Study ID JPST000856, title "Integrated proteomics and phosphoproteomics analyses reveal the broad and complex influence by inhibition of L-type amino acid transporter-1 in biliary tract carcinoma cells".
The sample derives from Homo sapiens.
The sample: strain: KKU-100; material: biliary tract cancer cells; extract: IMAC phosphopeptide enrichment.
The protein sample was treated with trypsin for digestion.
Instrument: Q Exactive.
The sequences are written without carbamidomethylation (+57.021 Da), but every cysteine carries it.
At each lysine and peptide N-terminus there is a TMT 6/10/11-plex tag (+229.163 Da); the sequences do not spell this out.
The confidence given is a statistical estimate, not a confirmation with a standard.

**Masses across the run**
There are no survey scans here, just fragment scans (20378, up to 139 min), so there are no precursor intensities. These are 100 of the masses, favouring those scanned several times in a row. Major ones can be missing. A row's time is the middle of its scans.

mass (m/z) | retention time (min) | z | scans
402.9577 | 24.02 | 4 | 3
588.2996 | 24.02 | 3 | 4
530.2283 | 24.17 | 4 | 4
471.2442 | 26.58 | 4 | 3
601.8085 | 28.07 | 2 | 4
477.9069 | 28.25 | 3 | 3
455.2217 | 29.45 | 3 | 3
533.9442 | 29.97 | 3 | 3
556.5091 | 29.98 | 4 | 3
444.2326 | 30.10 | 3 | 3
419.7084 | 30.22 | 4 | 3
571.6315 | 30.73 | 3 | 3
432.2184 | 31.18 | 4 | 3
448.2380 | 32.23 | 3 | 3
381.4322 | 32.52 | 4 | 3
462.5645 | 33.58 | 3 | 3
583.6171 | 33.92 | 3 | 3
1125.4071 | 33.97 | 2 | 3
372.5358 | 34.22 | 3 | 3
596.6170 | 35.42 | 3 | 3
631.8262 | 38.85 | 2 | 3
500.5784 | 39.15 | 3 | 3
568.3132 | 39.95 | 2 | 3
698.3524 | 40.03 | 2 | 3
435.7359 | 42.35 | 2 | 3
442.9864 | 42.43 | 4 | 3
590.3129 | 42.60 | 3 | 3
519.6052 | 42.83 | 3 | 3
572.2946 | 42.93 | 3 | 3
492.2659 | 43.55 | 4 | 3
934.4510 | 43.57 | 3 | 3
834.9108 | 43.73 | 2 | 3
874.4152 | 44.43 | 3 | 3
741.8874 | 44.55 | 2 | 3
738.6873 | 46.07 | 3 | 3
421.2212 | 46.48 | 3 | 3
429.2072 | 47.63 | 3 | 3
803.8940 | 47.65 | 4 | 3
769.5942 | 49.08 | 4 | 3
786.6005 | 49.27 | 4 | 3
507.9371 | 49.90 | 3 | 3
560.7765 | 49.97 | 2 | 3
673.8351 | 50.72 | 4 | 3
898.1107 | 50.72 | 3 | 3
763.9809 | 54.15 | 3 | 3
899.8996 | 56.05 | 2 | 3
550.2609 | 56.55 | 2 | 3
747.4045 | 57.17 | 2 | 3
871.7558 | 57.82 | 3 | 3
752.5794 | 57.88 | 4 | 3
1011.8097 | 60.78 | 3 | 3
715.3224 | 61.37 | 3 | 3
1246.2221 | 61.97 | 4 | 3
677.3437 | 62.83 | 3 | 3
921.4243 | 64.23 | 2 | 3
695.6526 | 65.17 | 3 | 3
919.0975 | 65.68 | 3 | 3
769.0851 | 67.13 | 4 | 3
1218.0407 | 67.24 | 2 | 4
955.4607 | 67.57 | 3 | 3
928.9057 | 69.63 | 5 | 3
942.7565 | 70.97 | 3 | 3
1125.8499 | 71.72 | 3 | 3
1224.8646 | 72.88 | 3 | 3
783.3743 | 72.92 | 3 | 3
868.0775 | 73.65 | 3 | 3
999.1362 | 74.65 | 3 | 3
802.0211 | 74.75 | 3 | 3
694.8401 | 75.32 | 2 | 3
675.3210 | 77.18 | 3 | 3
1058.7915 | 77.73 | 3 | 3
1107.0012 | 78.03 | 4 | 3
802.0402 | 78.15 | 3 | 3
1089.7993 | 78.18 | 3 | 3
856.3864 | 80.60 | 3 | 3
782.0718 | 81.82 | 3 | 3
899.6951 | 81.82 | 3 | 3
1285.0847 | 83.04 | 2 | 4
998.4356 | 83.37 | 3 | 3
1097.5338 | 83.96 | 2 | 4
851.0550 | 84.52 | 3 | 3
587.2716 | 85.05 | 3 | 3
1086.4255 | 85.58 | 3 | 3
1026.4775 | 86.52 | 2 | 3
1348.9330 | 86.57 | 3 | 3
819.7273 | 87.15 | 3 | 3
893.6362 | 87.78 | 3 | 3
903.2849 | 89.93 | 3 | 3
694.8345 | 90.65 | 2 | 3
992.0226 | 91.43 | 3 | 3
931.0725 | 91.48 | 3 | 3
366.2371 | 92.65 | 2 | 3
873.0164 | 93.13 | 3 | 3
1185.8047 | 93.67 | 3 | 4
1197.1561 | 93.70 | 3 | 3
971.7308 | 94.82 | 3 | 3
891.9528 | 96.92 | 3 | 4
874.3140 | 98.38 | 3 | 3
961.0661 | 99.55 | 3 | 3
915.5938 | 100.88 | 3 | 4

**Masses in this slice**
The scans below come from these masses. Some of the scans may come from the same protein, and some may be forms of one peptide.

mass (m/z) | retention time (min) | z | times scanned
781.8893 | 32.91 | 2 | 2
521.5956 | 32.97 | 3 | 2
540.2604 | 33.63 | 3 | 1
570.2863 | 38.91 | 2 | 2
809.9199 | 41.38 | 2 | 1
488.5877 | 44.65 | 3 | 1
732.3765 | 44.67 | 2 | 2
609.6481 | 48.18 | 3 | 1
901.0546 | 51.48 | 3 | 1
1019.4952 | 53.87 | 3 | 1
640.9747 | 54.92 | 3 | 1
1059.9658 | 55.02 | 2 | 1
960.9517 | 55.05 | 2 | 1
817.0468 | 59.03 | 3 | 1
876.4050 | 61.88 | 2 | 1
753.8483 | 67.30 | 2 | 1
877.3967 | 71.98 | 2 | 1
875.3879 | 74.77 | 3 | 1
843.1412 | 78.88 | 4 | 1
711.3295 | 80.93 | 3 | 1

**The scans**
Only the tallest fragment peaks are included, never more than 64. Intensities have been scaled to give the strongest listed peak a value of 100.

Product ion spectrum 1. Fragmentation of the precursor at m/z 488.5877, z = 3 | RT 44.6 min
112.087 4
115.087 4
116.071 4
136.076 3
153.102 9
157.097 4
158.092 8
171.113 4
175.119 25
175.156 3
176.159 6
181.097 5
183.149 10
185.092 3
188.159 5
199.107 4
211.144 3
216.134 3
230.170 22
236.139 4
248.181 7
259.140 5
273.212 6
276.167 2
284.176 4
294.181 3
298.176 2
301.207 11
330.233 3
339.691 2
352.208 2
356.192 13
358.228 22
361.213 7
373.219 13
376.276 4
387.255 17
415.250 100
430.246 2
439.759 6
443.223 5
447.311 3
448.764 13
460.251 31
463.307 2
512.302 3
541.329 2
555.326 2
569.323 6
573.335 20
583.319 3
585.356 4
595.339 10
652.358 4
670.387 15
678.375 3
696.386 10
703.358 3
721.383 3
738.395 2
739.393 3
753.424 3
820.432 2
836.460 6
Best match: AGGPTT(ph)PLSPTR (70%) / AGGPT(ph)TPLSPTR (25%)
The site of the modification is ambiguous.
Ions assigned (best match): y1 175.119; y2 276.167; y3 373.219; y4 460.251; y5 573.335; y6 670.387; b1 301.207; b2 358.228; b3 415.250; b4 512.302; y1-NH3 158.092; y2-NH3 259.140; y3-NH3 356.192; y4-NH3 443.223; y5-H2O 555.326; y7-H3PO4 753.424; b5-H2O 595.339; b6-H3PO4 696.386; a1 273.212; a2 330.233; a3 387.255; internal SP-CO 157.097; internal PT-CO 171.113; internal PT-H2O 181.097; internal PL-CO 183.149; internal SP 185.092; internal PT 199.107; internal PL 211.144; internal PLS 298.176; imm(R-NH3) 112.087; cleaved tag 230.170

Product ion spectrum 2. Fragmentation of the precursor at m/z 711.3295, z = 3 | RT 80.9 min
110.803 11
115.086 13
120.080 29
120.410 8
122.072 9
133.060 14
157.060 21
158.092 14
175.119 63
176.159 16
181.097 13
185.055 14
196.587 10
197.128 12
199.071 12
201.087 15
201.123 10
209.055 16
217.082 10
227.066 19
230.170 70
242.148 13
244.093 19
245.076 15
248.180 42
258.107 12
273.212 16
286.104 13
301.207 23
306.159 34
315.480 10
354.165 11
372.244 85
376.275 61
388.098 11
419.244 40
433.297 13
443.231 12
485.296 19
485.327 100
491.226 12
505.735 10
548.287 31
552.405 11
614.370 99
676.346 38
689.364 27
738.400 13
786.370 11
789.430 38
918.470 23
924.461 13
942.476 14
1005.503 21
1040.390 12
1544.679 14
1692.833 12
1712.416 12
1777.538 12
Best match: AALEDS(ph)SGSSELQEIMR (70%) / AALEDSS(ph)GSSELQEIMR (25%)
The site of the modification is ambiguous.
Ions assigned (best match): y1 175.119; y2 306.159; y3 419.244; y4 548.287; y5 676.346; y6 789.430; y7 918.470; y8 1005.503; b1 301.207; b2 372.244; b3 485.327; b4 614.370; y1-NH3 158.092; b8-H3PO4 942.476; a1 273.212; internal SE-H2O 199.071; internal SE 217.082; internal ED-H2O 227.066; internal LQ 242.148; internal ED 245.076; internal QE 258.107; cleaved tag 230.170

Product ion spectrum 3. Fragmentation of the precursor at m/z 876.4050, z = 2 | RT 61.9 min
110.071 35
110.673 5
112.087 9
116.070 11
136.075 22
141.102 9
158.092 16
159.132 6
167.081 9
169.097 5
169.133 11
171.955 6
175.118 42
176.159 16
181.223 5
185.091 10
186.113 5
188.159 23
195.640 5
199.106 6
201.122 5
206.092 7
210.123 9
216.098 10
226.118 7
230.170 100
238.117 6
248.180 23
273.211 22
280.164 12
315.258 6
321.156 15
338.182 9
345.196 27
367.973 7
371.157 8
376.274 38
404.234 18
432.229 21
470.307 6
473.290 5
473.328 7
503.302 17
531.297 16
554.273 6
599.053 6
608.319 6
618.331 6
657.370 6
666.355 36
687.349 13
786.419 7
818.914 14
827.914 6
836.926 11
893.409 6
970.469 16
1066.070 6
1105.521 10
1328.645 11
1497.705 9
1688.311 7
Best match: DSVSS(ph)VSDISQYR (80%) / DSVSSVS(ph)DISQYR (15%)
The site of the modification is ambiguous.
Ions assigned (best match): y1 175.118; y2 338.182; y5 666.355; b1 345.196; b2 432.229; b3 531.297; b4 618.331; y1-NH3 158.092; y2-NH3 321.156; b5-H3PO4 687.349; b6-H3PO4 786.419; a2 404.234; a3 503.302; imm(R-NH3) 112.087; imm(Y) 136.075; cleaved tag 230.170

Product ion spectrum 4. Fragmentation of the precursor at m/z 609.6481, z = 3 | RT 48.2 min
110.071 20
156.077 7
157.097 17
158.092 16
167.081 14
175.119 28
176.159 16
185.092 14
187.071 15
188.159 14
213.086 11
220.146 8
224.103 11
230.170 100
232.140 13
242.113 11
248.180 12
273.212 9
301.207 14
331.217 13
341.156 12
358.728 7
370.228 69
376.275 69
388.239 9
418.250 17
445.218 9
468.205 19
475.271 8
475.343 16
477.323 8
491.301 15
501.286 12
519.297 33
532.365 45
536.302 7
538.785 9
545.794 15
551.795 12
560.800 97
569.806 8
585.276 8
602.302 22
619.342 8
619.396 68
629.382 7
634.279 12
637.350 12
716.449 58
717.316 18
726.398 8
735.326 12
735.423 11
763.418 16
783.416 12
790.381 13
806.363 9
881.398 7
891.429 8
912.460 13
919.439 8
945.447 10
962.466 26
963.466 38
Best match: AS(ph)PSTAGETPSGVK (98%)
Ions assigned: y1 376.275; y2 475.343; y3 532.365; y4 619.396; y5 716.449; y5 2+ 358.728; b1 301.207; b2 468.205; b7 881.398; b2-H3PO4 370.228; b4-H2O 634.279; b5-H2O 735.326; b6-H3PO4 726.398; b6-H2O 806.363; b7-H3PO4 783.416; b8-H3PO4 912.460; a1 273.212; internal PSG-H2O 224.103; internal PSG 242.113; cleaved tag 230.170

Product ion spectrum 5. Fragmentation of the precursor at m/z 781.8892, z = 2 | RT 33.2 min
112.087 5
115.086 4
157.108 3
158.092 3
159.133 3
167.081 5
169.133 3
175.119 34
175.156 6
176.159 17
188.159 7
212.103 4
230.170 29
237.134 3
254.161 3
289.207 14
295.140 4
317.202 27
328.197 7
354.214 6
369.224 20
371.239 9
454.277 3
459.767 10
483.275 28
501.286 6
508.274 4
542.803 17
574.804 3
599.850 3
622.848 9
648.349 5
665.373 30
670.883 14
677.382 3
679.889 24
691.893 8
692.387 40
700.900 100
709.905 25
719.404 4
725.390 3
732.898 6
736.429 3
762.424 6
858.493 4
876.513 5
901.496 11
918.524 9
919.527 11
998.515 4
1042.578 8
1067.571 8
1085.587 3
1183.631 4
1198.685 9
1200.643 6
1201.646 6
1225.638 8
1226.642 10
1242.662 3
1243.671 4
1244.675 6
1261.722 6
Best match: SPS(ph)PRPNM(ox)PVR (99%)
Ions assigned: y1 175.119; y3 371.239; b1 317.202; y1-H2O 157.108; y1-NH3 158.092; y3-NH3 354.214; y4-CH4SO 454.277; y6-CH4SO 665.373; y8-CH4SO 918.524; y10-H3PO4 2+ 574.804; b3-H3PO4 483.275; b5-H3PO4 736.429; a1 289.207; p-H3PO4 2+ 732.898; imm(R-NH3) 112.087; cleaved tag 230.170; y8-CH4SO isotope 919.527

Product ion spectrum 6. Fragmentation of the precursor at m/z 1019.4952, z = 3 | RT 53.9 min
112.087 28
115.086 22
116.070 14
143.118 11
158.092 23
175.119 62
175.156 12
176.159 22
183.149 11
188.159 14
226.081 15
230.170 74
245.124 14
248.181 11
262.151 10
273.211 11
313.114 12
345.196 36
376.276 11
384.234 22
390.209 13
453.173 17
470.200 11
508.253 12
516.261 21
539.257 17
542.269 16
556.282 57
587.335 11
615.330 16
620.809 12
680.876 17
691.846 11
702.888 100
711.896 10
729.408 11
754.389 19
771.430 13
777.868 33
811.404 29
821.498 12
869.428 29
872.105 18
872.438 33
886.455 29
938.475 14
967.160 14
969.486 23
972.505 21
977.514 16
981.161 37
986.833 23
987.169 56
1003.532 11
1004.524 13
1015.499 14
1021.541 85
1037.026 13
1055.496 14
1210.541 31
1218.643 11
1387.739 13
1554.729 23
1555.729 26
Best match: DGGGVRDEGPAAAGDGLGRPLGPTPS(ph)QSR (95%)
Ions assigned: y1 175.119; y2 262.151; y3 390.209; b1 345.196; b4 516.261; b5 615.330; b6 771.430; b7 886.455; b8 1015.499; b8 2+ 508.253; b11 2+ 620.809; b13 2+ 691.846; b15 1554.729; b15 2+ 777.868; b19 2+ 969.486; y1-NH3 158.092; y2-NH3 245.124; y5-H3PO4 556.282; y7-H3PO4 754.389; y8-H3PO4 811.404; y10-H3PO4 1021.541; y14-H3PO4 2+ 702.888; y21-H3PO4 2+ 972.505; y22-H3PO4 2+ 1037.026; b7-NH3 869.428; b9-NH3 1055.496; a5 587.335; p-H3PO4 3+ 986.833; internal GLGR 384.234; imm(R-NH3) 112.087; cleaved tag 230.170; p-H3PO4 3+ isotope 987.169; b15 isotope 1555.729

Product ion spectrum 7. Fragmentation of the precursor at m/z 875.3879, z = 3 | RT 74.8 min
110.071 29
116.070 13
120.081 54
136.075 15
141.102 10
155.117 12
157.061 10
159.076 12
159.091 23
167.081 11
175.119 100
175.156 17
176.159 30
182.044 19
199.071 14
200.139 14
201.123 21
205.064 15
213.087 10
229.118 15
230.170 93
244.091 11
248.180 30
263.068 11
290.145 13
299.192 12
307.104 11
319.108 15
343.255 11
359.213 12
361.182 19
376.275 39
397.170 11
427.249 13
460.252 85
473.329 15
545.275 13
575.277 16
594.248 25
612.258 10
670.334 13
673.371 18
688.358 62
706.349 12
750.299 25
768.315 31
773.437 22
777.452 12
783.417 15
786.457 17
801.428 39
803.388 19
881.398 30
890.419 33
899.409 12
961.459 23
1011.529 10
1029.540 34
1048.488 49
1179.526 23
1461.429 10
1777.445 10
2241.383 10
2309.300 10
Best match: S(ph)QSSSLLDM(ox)GNMSASDLDVADR (95%)
Ions assigned: y1 175.119; y2 290.145; y3 361.182; y4 460.252; y5 575.277; y6 688.358; y7 803.388; y8 890.419; y9 961.459; y10 1048.488; y11 1179.526; b1 397.170; b3 612.258; b6 899.409; b2-H3PO4 427.249; b3-H2O 594.248; b5-H2O 768.315; b6-H3PO4 801.428; b6-H2O 881.398; b8-H3PO4 1029.540; internal SA 159.076; internal SL 201.123; internal M(ox)G 205.064; internal LD 229.118; internal DM(ox) 263.068; internal M(ox)GN 319.108; cleaved tag 230.170

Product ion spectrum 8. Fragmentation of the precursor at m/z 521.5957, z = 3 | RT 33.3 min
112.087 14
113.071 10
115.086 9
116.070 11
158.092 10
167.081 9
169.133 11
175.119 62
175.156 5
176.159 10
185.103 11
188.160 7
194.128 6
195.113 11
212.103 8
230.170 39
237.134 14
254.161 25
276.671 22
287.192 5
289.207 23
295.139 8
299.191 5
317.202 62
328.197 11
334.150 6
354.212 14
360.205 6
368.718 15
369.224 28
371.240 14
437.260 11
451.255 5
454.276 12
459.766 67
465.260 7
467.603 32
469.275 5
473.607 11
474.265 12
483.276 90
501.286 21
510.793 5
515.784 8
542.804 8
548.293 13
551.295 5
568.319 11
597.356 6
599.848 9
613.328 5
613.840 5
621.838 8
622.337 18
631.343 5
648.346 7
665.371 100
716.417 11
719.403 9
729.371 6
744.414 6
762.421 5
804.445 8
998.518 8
The same neutral mass as scan 5, at another charge and at about the same time. Recurring here: that scan's b1, y1 and y3.
Best match: SPS(ph)PRPNM(ox)PVR (95%)
Ions assigned: y1 175.119; y3 371.240; y6 729.371; b1 317.202; y1-NH3 158.092; y3-NH3 354.212; y4-CH4SO 454.276; y5-CH4SO 568.319; y6-CH4SO 665.371; b3-H3PO4 483.276; b5-H3PO4 2+ 368.718; b7-H3PO4 2+ 474.265; a1 289.207; internal PRPN 465.260; imm(R-NH3) 112.087; cleaved tag 230.170

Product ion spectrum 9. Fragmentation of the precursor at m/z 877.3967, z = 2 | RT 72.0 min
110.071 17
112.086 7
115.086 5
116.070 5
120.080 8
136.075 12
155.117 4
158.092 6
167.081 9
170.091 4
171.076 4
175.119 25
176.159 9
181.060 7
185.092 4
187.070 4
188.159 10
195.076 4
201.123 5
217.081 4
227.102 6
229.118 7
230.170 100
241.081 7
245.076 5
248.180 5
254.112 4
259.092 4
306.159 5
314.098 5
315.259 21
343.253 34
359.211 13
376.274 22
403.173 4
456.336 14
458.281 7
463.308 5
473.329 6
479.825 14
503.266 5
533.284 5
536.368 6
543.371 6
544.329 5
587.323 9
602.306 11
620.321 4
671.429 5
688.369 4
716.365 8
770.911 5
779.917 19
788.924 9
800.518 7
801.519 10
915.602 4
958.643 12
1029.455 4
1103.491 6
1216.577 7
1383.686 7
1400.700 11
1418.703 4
Best match: ILSQST(ph)DS(ph)LNMR (35%) / ILSQS(ph)TDS(ph)LNMR (35%) / ILSQS(ph)T(ph)DSLNMR (25%)
The site of the modification is ambiguous.
Ions assigned (best match): y1 175.119; y2 306.159; y4 533.284; b1 343.253; b2 456.336; b3 543.371; b4 671.429; y1-NH3 158.092; y3-NH3 403.173; y5-H3PO4 602.306; a1 315.259; imm(R-NH3) 112.086; cleaved tag 230.170

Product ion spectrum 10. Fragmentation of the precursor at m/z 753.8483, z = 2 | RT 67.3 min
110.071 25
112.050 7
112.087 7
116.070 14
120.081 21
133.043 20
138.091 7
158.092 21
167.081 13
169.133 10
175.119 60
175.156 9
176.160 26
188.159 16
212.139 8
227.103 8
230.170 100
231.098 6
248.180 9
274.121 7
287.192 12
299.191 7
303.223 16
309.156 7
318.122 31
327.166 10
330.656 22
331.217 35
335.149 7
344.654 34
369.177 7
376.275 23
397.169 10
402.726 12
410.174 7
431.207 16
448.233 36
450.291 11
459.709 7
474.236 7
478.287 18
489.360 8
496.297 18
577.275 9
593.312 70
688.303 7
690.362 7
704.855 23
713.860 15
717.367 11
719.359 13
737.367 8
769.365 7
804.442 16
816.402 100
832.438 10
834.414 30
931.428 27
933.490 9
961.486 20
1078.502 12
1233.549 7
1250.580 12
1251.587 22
Best match: TFN(deam)GS(ph)IELCR (90%)
Ions assigned: y1 175.119; y2 335.149; y3 448.233; y4 577.275; y5 690.362; b1 331.217; b2 478.287; b3 593.312; y1-NH3 158.092; y2-NH3 318.122; y3-NH3 431.207; y7-H3PO4 816.402; y8-H3PO4 931.428; y9-H3PO4 1078.502; b5-H3PO4 719.359; b6-H3PO4 832.438; b7-H3PO4 961.486; a1 303.223; a2 450.291; p-H3PO4 2+ 704.855; internal LC 274.121; imm(R-NH3) 112.087; imm(F) 120.081; imm(C(cam)) 133.043; cleaved tag 230.170

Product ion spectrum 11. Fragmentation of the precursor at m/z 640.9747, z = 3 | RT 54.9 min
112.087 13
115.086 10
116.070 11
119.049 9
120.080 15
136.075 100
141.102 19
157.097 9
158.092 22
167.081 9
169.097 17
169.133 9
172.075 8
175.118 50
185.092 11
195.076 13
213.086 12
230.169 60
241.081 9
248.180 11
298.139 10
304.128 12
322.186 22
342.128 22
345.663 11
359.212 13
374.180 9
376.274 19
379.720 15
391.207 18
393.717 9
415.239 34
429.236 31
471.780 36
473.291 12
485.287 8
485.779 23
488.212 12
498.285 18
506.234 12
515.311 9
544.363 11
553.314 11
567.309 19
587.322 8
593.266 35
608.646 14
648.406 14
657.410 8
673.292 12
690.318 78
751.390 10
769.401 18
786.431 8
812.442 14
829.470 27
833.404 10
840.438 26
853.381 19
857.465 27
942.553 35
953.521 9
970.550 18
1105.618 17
Best match: ERPSSAIYPSDS(ph)FR (98%)
Ions assigned: y1 175.118; y2 322.186; b1 359.212; b2 515.311; b5 786.431; b5 2+ 393.717; b6 857.465; b6 2+ 429.236; b7 970.550; b7 2+ 485.779; b8 2+ 567.309; y1-NH3 158.092; y3-H3PO4 391.207; y4-H3PO4 506.234; y5-H3PO4 593.266; y6-H3PO4 690.318; y6-H3PO4 2+ 345.663; y7-H3PO4 853.381; b2-NH3 498.285; b5-NH3 769.401; b6-NH3 840.438; b7-NH3 953.521; a6 829.470; a7 942.553; internal PS-CO 157.097; internal PS-H2O 167.081; internal PS 185.092; imm(R-NH3) 112.087; imm(F) 120.080; imm(Y) 136.075; cleaved tag 230.169

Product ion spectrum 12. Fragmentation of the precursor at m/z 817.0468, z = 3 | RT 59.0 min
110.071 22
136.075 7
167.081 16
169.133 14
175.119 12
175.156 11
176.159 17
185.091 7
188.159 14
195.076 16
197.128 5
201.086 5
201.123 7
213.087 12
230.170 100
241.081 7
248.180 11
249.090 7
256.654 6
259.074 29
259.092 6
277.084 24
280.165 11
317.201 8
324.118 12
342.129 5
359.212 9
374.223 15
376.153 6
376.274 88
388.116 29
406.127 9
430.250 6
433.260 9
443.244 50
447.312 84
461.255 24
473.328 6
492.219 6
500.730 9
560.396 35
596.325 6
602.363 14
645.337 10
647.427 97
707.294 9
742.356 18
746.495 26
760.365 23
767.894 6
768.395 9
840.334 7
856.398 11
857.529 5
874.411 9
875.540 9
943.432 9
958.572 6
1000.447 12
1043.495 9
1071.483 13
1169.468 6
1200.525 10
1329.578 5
Best match: SGSPSDNS(ph)GAEEM(ox)EVSLAK (95%)
Ions assigned: y1 376.274; y2 447.312; y3 560.396; y4 647.427; y5 746.495; y6 875.540; b1 317.201; b2 374.223; b3 461.255; b5 645.337; b6 760.365; b7 874.411; b10 1169.468; y6-H2O 857.529; y7-CH4SO 958.572; b3-H2O 443.244; b6-H2O 742.356; b7-H2O 856.398; b8-H3PO4 943.432; b9-H3PO4 1000.447; b10-H3PO4 1071.483; b11-H3PO4 1200.525; b12-H3PO4 1329.578; a3 433.260; internal SP-H2O 167.081; internal SP 185.091; internal AE 201.086; internal SL 201.123; internal EE-H2O 241.081; internal EM(ox)-CO 249.090; internal EM(ox)-H2O 259.074; internal EE 259.092; internal EM(ox) 277.084; internal M(ox)EV 376.153; internal EEM(ox)-H2O 388.116; internal EEM(ox) 406.127; cleaved tag 230.170

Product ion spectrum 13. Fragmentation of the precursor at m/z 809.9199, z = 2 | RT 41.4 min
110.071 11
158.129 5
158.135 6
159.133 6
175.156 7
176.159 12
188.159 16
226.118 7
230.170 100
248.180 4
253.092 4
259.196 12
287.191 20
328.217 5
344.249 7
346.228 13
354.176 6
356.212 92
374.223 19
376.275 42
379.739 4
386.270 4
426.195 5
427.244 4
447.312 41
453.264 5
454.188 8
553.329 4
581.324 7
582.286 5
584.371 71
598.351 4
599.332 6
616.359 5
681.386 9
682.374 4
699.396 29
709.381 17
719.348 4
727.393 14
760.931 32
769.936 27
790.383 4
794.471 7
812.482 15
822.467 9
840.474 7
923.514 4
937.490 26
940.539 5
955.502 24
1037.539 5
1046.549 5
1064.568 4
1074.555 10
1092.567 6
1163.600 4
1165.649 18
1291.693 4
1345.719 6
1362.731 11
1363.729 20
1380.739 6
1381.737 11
Best match: GS(ph)PQQIDHAK (99%)
Ions assigned: y1 376.275; y2 447.312; y3 584.371; y4 699.396; y5 812.482; y6 940.539; y8 1165.649; b1 287.191; b2 454.188; y4-H2O 681.386; y4-NH3 682.374; y5-H2O 794.471; y6-NH3 923.514; b2-H3PO4 356.212; b3-H3PO4 453.264; b4-H3PO4 581.324; b5-H3PO4 709.381; b6-H3PO4 822.467; b7-H3PO4 937.490; b8-H3PO4 1074.555; a1 259.196; a2 426.195; p-H3PO4 2+ 760.931; internal PQ 226.118; internal DH 253.092; internal PQQ 354.176; internal PQQID 582.286; internal PQQIDH 719.348; imm(H) 110.071; cleaved tag 230.170

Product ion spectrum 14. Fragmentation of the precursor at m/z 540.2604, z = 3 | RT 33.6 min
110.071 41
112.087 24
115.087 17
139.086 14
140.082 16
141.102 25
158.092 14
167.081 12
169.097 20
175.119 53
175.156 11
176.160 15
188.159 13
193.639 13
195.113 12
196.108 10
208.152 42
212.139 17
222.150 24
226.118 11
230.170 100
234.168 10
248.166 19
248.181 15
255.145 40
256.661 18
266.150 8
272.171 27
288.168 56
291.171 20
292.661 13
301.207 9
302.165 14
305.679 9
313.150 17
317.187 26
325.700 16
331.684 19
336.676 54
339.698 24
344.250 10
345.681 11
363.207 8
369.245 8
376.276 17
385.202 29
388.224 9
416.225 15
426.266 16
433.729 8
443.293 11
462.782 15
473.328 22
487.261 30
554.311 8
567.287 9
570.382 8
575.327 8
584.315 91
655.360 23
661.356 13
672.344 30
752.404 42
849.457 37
Best match: RGCS(ph)PPAPAGSPR (99%)
Ions assigned: y1 175.119; y2 272.171; y4 416.225; y5 487.261; y6 584.315; y6 2+ 292.661; y8 752.404; y9 849.457; b1 2+ 193.639; b2 443.293; b2 2+ 222.150; b3 2+ 302.165; y1-NH3 158.092; y2-NH3 255.145; y6-NH3 567.287; b2-NH3 426.266; b4-H3PO4 672.344; b4-H3PO4 2+ 336.676; b5-H3PO4 2+ 385.202; b6-H3PO4 2+ 433.729; a3 575.327; internal PA-CO 141.102; internal PA 169.097; internal PP 195.113; internal PAG 226.118; internal PPA 266.150; internal PAGS 313.150; imm(R-NH3) 112.087; cleaved tag 230.170

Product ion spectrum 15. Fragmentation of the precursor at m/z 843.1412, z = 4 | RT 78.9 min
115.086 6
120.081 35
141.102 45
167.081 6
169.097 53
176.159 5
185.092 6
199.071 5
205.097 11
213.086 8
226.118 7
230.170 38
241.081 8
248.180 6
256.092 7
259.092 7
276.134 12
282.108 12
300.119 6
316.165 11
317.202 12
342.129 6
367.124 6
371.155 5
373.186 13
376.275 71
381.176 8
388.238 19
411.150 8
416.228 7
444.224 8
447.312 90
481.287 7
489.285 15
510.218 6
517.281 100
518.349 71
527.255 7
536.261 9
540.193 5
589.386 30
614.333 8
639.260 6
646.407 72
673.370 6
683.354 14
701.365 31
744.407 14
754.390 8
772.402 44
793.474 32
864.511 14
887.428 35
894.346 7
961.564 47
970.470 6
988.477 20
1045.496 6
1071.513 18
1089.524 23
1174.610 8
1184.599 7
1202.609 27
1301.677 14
Best match: unassigned

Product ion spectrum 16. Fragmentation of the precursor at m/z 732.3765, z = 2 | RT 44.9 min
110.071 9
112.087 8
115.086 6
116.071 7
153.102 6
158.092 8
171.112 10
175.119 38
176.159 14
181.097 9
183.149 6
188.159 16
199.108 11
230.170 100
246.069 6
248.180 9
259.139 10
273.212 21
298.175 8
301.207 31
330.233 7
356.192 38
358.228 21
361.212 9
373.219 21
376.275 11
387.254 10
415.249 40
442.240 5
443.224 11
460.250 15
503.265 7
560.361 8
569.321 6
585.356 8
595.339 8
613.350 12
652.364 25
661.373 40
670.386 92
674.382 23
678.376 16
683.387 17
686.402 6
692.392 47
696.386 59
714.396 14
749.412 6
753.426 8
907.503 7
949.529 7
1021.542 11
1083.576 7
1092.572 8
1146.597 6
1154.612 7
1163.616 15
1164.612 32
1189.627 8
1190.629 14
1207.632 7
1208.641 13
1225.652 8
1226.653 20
Best match: AGGPTT(ph)PLSPTR (98%)
Ions assigned: y1 175.119; y3 373.219; y4 460.250; y6 670.386; b1 301.207; b2 358.228; b3 415.249; b5 613.350; y1-NH3 158.092; y2-NH3 259.139; y3-NH3 356.192; y4-H2O 442.240; y4-NH3 443.224; y7-H3PO4 753.426; b5-H2O 595.339; b6-H3PO4 696.386; a1 273.212; a2 330.233; a3 387.254; a5 585.356; p-H3PO4 2+ 683.387; internal PT-CO 171.112; internal PT-H2O 181.097; internal PT 199.108; internal PLS 298.175; imm(R-NH3) 112.087; cleaved tag 230.170

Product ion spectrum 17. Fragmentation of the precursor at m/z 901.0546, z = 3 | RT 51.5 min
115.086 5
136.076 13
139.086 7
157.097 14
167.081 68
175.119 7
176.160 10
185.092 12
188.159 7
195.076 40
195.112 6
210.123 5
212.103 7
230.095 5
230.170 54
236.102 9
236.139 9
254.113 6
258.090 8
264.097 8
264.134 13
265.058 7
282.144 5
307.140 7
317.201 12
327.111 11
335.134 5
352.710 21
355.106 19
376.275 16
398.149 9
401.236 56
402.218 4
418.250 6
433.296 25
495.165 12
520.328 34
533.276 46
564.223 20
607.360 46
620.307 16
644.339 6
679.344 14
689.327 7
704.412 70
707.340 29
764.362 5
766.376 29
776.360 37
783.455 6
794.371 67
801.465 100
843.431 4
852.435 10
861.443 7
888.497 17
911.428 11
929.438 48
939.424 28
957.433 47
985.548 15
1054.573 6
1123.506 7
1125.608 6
Best match: STDSSSYPS(ph)PCAS(ph)PSPPSSGK (99%)
Ions assigned: y1 376.275; y2 433.296; y3 520.328; y4 607.360; y5 704.412; y5 2+ 352.710; y6 801.465; y6 2+ 401.236; y7 888.497; y8 985.548; b1 317.201; b2 418.250; b3 533.276; b4 620.307; b5 707.340; b6 794.371; b7 957.433; y6-H2O 783.455; y9-H3PO4 1054.573; y10-H3PO4 1125.608; b5-H2O 689.327; b6-H2O 776.360; b7-H2O 939.424; b9-H3PO4 1123.506; a5 679.344; a6 766.376; a7 929.438; internal PS-CO 157.097; internal PS-H2O 167.081; internal PS 185.092; internal PP 195.112; internal PC-CO 230.095; internal PC 258.090; internal PSP-H2O 264.134; internal PS(ph) 265.058; internal PSP 282.144; imm(Y) 136.076; cleaved tag 230.170

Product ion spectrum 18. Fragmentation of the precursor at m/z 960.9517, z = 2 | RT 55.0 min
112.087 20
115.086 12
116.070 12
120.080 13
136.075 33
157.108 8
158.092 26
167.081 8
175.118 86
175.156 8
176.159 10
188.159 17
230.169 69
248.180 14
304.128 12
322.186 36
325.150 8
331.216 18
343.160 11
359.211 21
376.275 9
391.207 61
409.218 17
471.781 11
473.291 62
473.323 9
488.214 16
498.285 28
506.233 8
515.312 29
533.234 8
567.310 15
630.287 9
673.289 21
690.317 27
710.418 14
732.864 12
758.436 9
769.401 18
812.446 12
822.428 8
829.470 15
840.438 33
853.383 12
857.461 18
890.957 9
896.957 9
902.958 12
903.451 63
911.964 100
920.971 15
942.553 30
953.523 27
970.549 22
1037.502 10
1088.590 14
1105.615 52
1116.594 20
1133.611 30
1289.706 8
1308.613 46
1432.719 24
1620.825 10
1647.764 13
Same neutral mass as scan 11, at another charge and at about the same time. Recurring here: that scan's b1, b2, b6, b7, b8 2+, y1 and y2.
Best match: ERPSSAIYPSDS(ph)FR (90%)
Ions assigned: y1 175.118; y2 322.186; b1 359.211; b2 515.312; b6 857.461; b7 970.549; b8 1133.611; b8 2+ 567.310; b11 1432.719; y1-H2O 157.108; y1-NH3 158.092; y3-H3PO4 391.207; y4-H3PO4 506.233; y6-H3PO4 690.317; y7-H3PO4 853.383; y9-H3PO4 1037.502; y12-H3PO4 1308.613; y13-H3PO4 2+ 732.864; b2-NH3 498.285; b5-NH3 769.401; b6-NH3 840.438; b7-NH3 953.523; b8-NH3 1116.594; a1 331.216; a6 829.470; a7 942.553; a8 1105.615; p-H3PO4 2+ 911.964; internal PSSA 343.160; imm(R-NH3) 112.087; imm(F) 120.080; imm(Y) 136.075; cleaved tag 230.169

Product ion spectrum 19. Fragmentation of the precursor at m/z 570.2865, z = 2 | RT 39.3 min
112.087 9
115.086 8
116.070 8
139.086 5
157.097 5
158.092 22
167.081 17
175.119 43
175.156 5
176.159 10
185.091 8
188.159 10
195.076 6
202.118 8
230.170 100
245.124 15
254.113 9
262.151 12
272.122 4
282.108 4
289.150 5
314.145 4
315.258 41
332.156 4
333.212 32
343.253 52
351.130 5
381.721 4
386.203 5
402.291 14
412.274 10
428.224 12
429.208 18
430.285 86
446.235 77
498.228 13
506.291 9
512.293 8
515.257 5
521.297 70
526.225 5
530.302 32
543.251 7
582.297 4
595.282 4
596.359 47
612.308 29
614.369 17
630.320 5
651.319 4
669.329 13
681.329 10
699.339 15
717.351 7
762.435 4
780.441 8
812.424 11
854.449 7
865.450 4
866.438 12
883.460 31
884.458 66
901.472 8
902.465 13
Best match: LSPS(ph)PSSR (98%)
Ions assigned: y1 175.119; y2 262.151; y4 446.235; b1 343.253; b2 430.285; y1-NH3 158.092; y2-NH3 245.124; y3-NH3 332.156; y4-H2O 428.224; y4-NH3 429.208; y5-H3PO4 515.257; y6-H3PO4 612.308; y7-H3PO4 699.339; b2-H2O 412.274; b4-H3PO4 596.359; b6-H3PO4 780.441; a1 315.258; a2 402.291; p-H3PO4 2+ 521.297; internal SP-CO 157.097; internal SP-H2O 167.081; internal SP 185.091; internal PSS-H2O 254.113; internal PSS 272.122; imm(R-NH3) 112.087; cleaved tag 230.170

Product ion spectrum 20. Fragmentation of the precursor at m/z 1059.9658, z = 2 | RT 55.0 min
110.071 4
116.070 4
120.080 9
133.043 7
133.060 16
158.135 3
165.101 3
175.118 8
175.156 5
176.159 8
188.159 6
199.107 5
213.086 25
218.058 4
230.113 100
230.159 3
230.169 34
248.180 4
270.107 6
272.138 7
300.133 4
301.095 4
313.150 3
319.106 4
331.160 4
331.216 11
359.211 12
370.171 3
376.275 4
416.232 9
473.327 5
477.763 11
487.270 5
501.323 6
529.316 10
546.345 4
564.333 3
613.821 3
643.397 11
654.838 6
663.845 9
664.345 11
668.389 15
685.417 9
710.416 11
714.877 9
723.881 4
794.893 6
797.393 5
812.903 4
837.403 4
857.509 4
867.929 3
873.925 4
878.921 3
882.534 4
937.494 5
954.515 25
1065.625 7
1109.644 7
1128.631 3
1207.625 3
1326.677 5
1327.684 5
Best match: EGLRPGDTTST(ph)FCGTPN (30%) / EGLRPGDTTS(ph)TFCGTPN (30%) / EGLRPGDTT(ph)STFCGTPN (20%) / EGLRPGDT(ph)TSTFCGTPN (10%)
The site of the modification is ambiguous.
Ions assigned (best match): y1 133.060; y2 230.113; y3 331.160; b1 359.211; b2 416.232; b3 529.316; b4 685.417; b7 954.515; y2-NH3 213.086; y3-H2O 313.150; y4-H2O 370.171; b4-NH3 668.389; b7-NH3 937.494; b11-H3PO4 1326.677; b11-H3PO4 2+ 663.845; a1 331.216; a3 501.323; internal TP 199.107; internal CG 218.058; internal PGD 270.107; internal CGT-H2O 301.095; internal CGT 319.106; imm(F) 120.080; imm(C(cam)) 133.043; cleaved tag 230.169; b11-H3PO4 2+ isotope 664.345; b11-H3PO4 isotope 1327.684

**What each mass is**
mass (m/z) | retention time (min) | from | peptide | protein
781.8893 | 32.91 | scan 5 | SPS(ph)PRPNM(ox)PVR | YTHDC2
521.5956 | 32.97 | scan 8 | SPS(ph)PRPNM(ox)PVR | YTHDC2
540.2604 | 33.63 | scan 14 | RGCS(ph)PPAPAGSPR | FAM117A
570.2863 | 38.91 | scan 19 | LSPS(ph)PSSR | LMNB1 (or a close relative)
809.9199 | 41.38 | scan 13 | GS(ph)PQQIDHAK | KHSRP
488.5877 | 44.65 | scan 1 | AGGPTT(ph)PLSPTR (site uncertain) | LMNB1
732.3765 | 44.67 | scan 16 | AGGPTT(ph)PLSPTR | LMNB1
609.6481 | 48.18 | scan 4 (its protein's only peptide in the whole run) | AS(ph)PSTAGETPSGVK | EIF2B4 (rests on one peptide)
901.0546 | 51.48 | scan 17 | STDSSSYPS(ph)PCAS(ph)PSPPSSGK | YTHDC2
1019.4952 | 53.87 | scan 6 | DGGGVRDEGPAAAGDGLGRPLGPTPS(ph)QSR | SLC12A2
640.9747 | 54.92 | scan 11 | ERPSSAIYPSDS(ph)FR | ARHGEF2
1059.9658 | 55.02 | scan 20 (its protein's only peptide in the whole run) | EGLRPGDTTST(ph)FCGTPN (site uncertain) | PRKCI (rests on one peptide)
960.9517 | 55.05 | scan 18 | ERPSSAIYPSDS(ph)FR | ARHGEF2
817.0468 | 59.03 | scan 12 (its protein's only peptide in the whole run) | SGSPSDNS(ph)GAEEM(ox)EVSLAK | AKT1 (rests on one peptide)
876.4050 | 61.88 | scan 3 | DSVSS(ph)VSDISQYR (site uncertain) | EPS8
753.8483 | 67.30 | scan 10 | TFN(deam)GS(ph)IELCR | ARHGEF2
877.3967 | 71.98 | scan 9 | ILSQST(ph)DS(ph)LNMR (site uncertain) | ARHGEF2
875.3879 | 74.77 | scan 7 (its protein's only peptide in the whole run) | S(ph)QSSSLLDM(ox)GNMSASDLDVADR | EXOC1 (rests on one peptide)
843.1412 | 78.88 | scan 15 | unknown | -
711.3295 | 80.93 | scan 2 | AALEDS(ph)SGSSELQEIMR (site uncertain) | EPS8

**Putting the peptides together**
- Scans 1, 16 and 19: 2 peptides of Lamin-B1 (LMNB1, P20700). These scans cover residues 15-26 and 390-397 of its 586 residues. 1 of the peptides could also come from a close relative.
- Scans 2 and 3: 2 peptides of Epidermal growth factor receptor kinase substrate 8 (EPS8, Q12929). These scans cover residues 54-66 and 782-798 of its 822 residues.
- Scans 5, 8 and 17: 2 peptides of 3'-5' RNA helicase YTHDC2 (YTHDC2, Q9H6S0). These scans cover residues 1255-1275 and 1279-1289 of its 1430 residues.
- Scans 9, 10, 11 and 18: 3 peptides of Rho guanine nucleotide exchange factor 2 (ARHGEF2, Q92974). These scans cover residues 118-131, 170-181 and 707-716 of its 986 residues.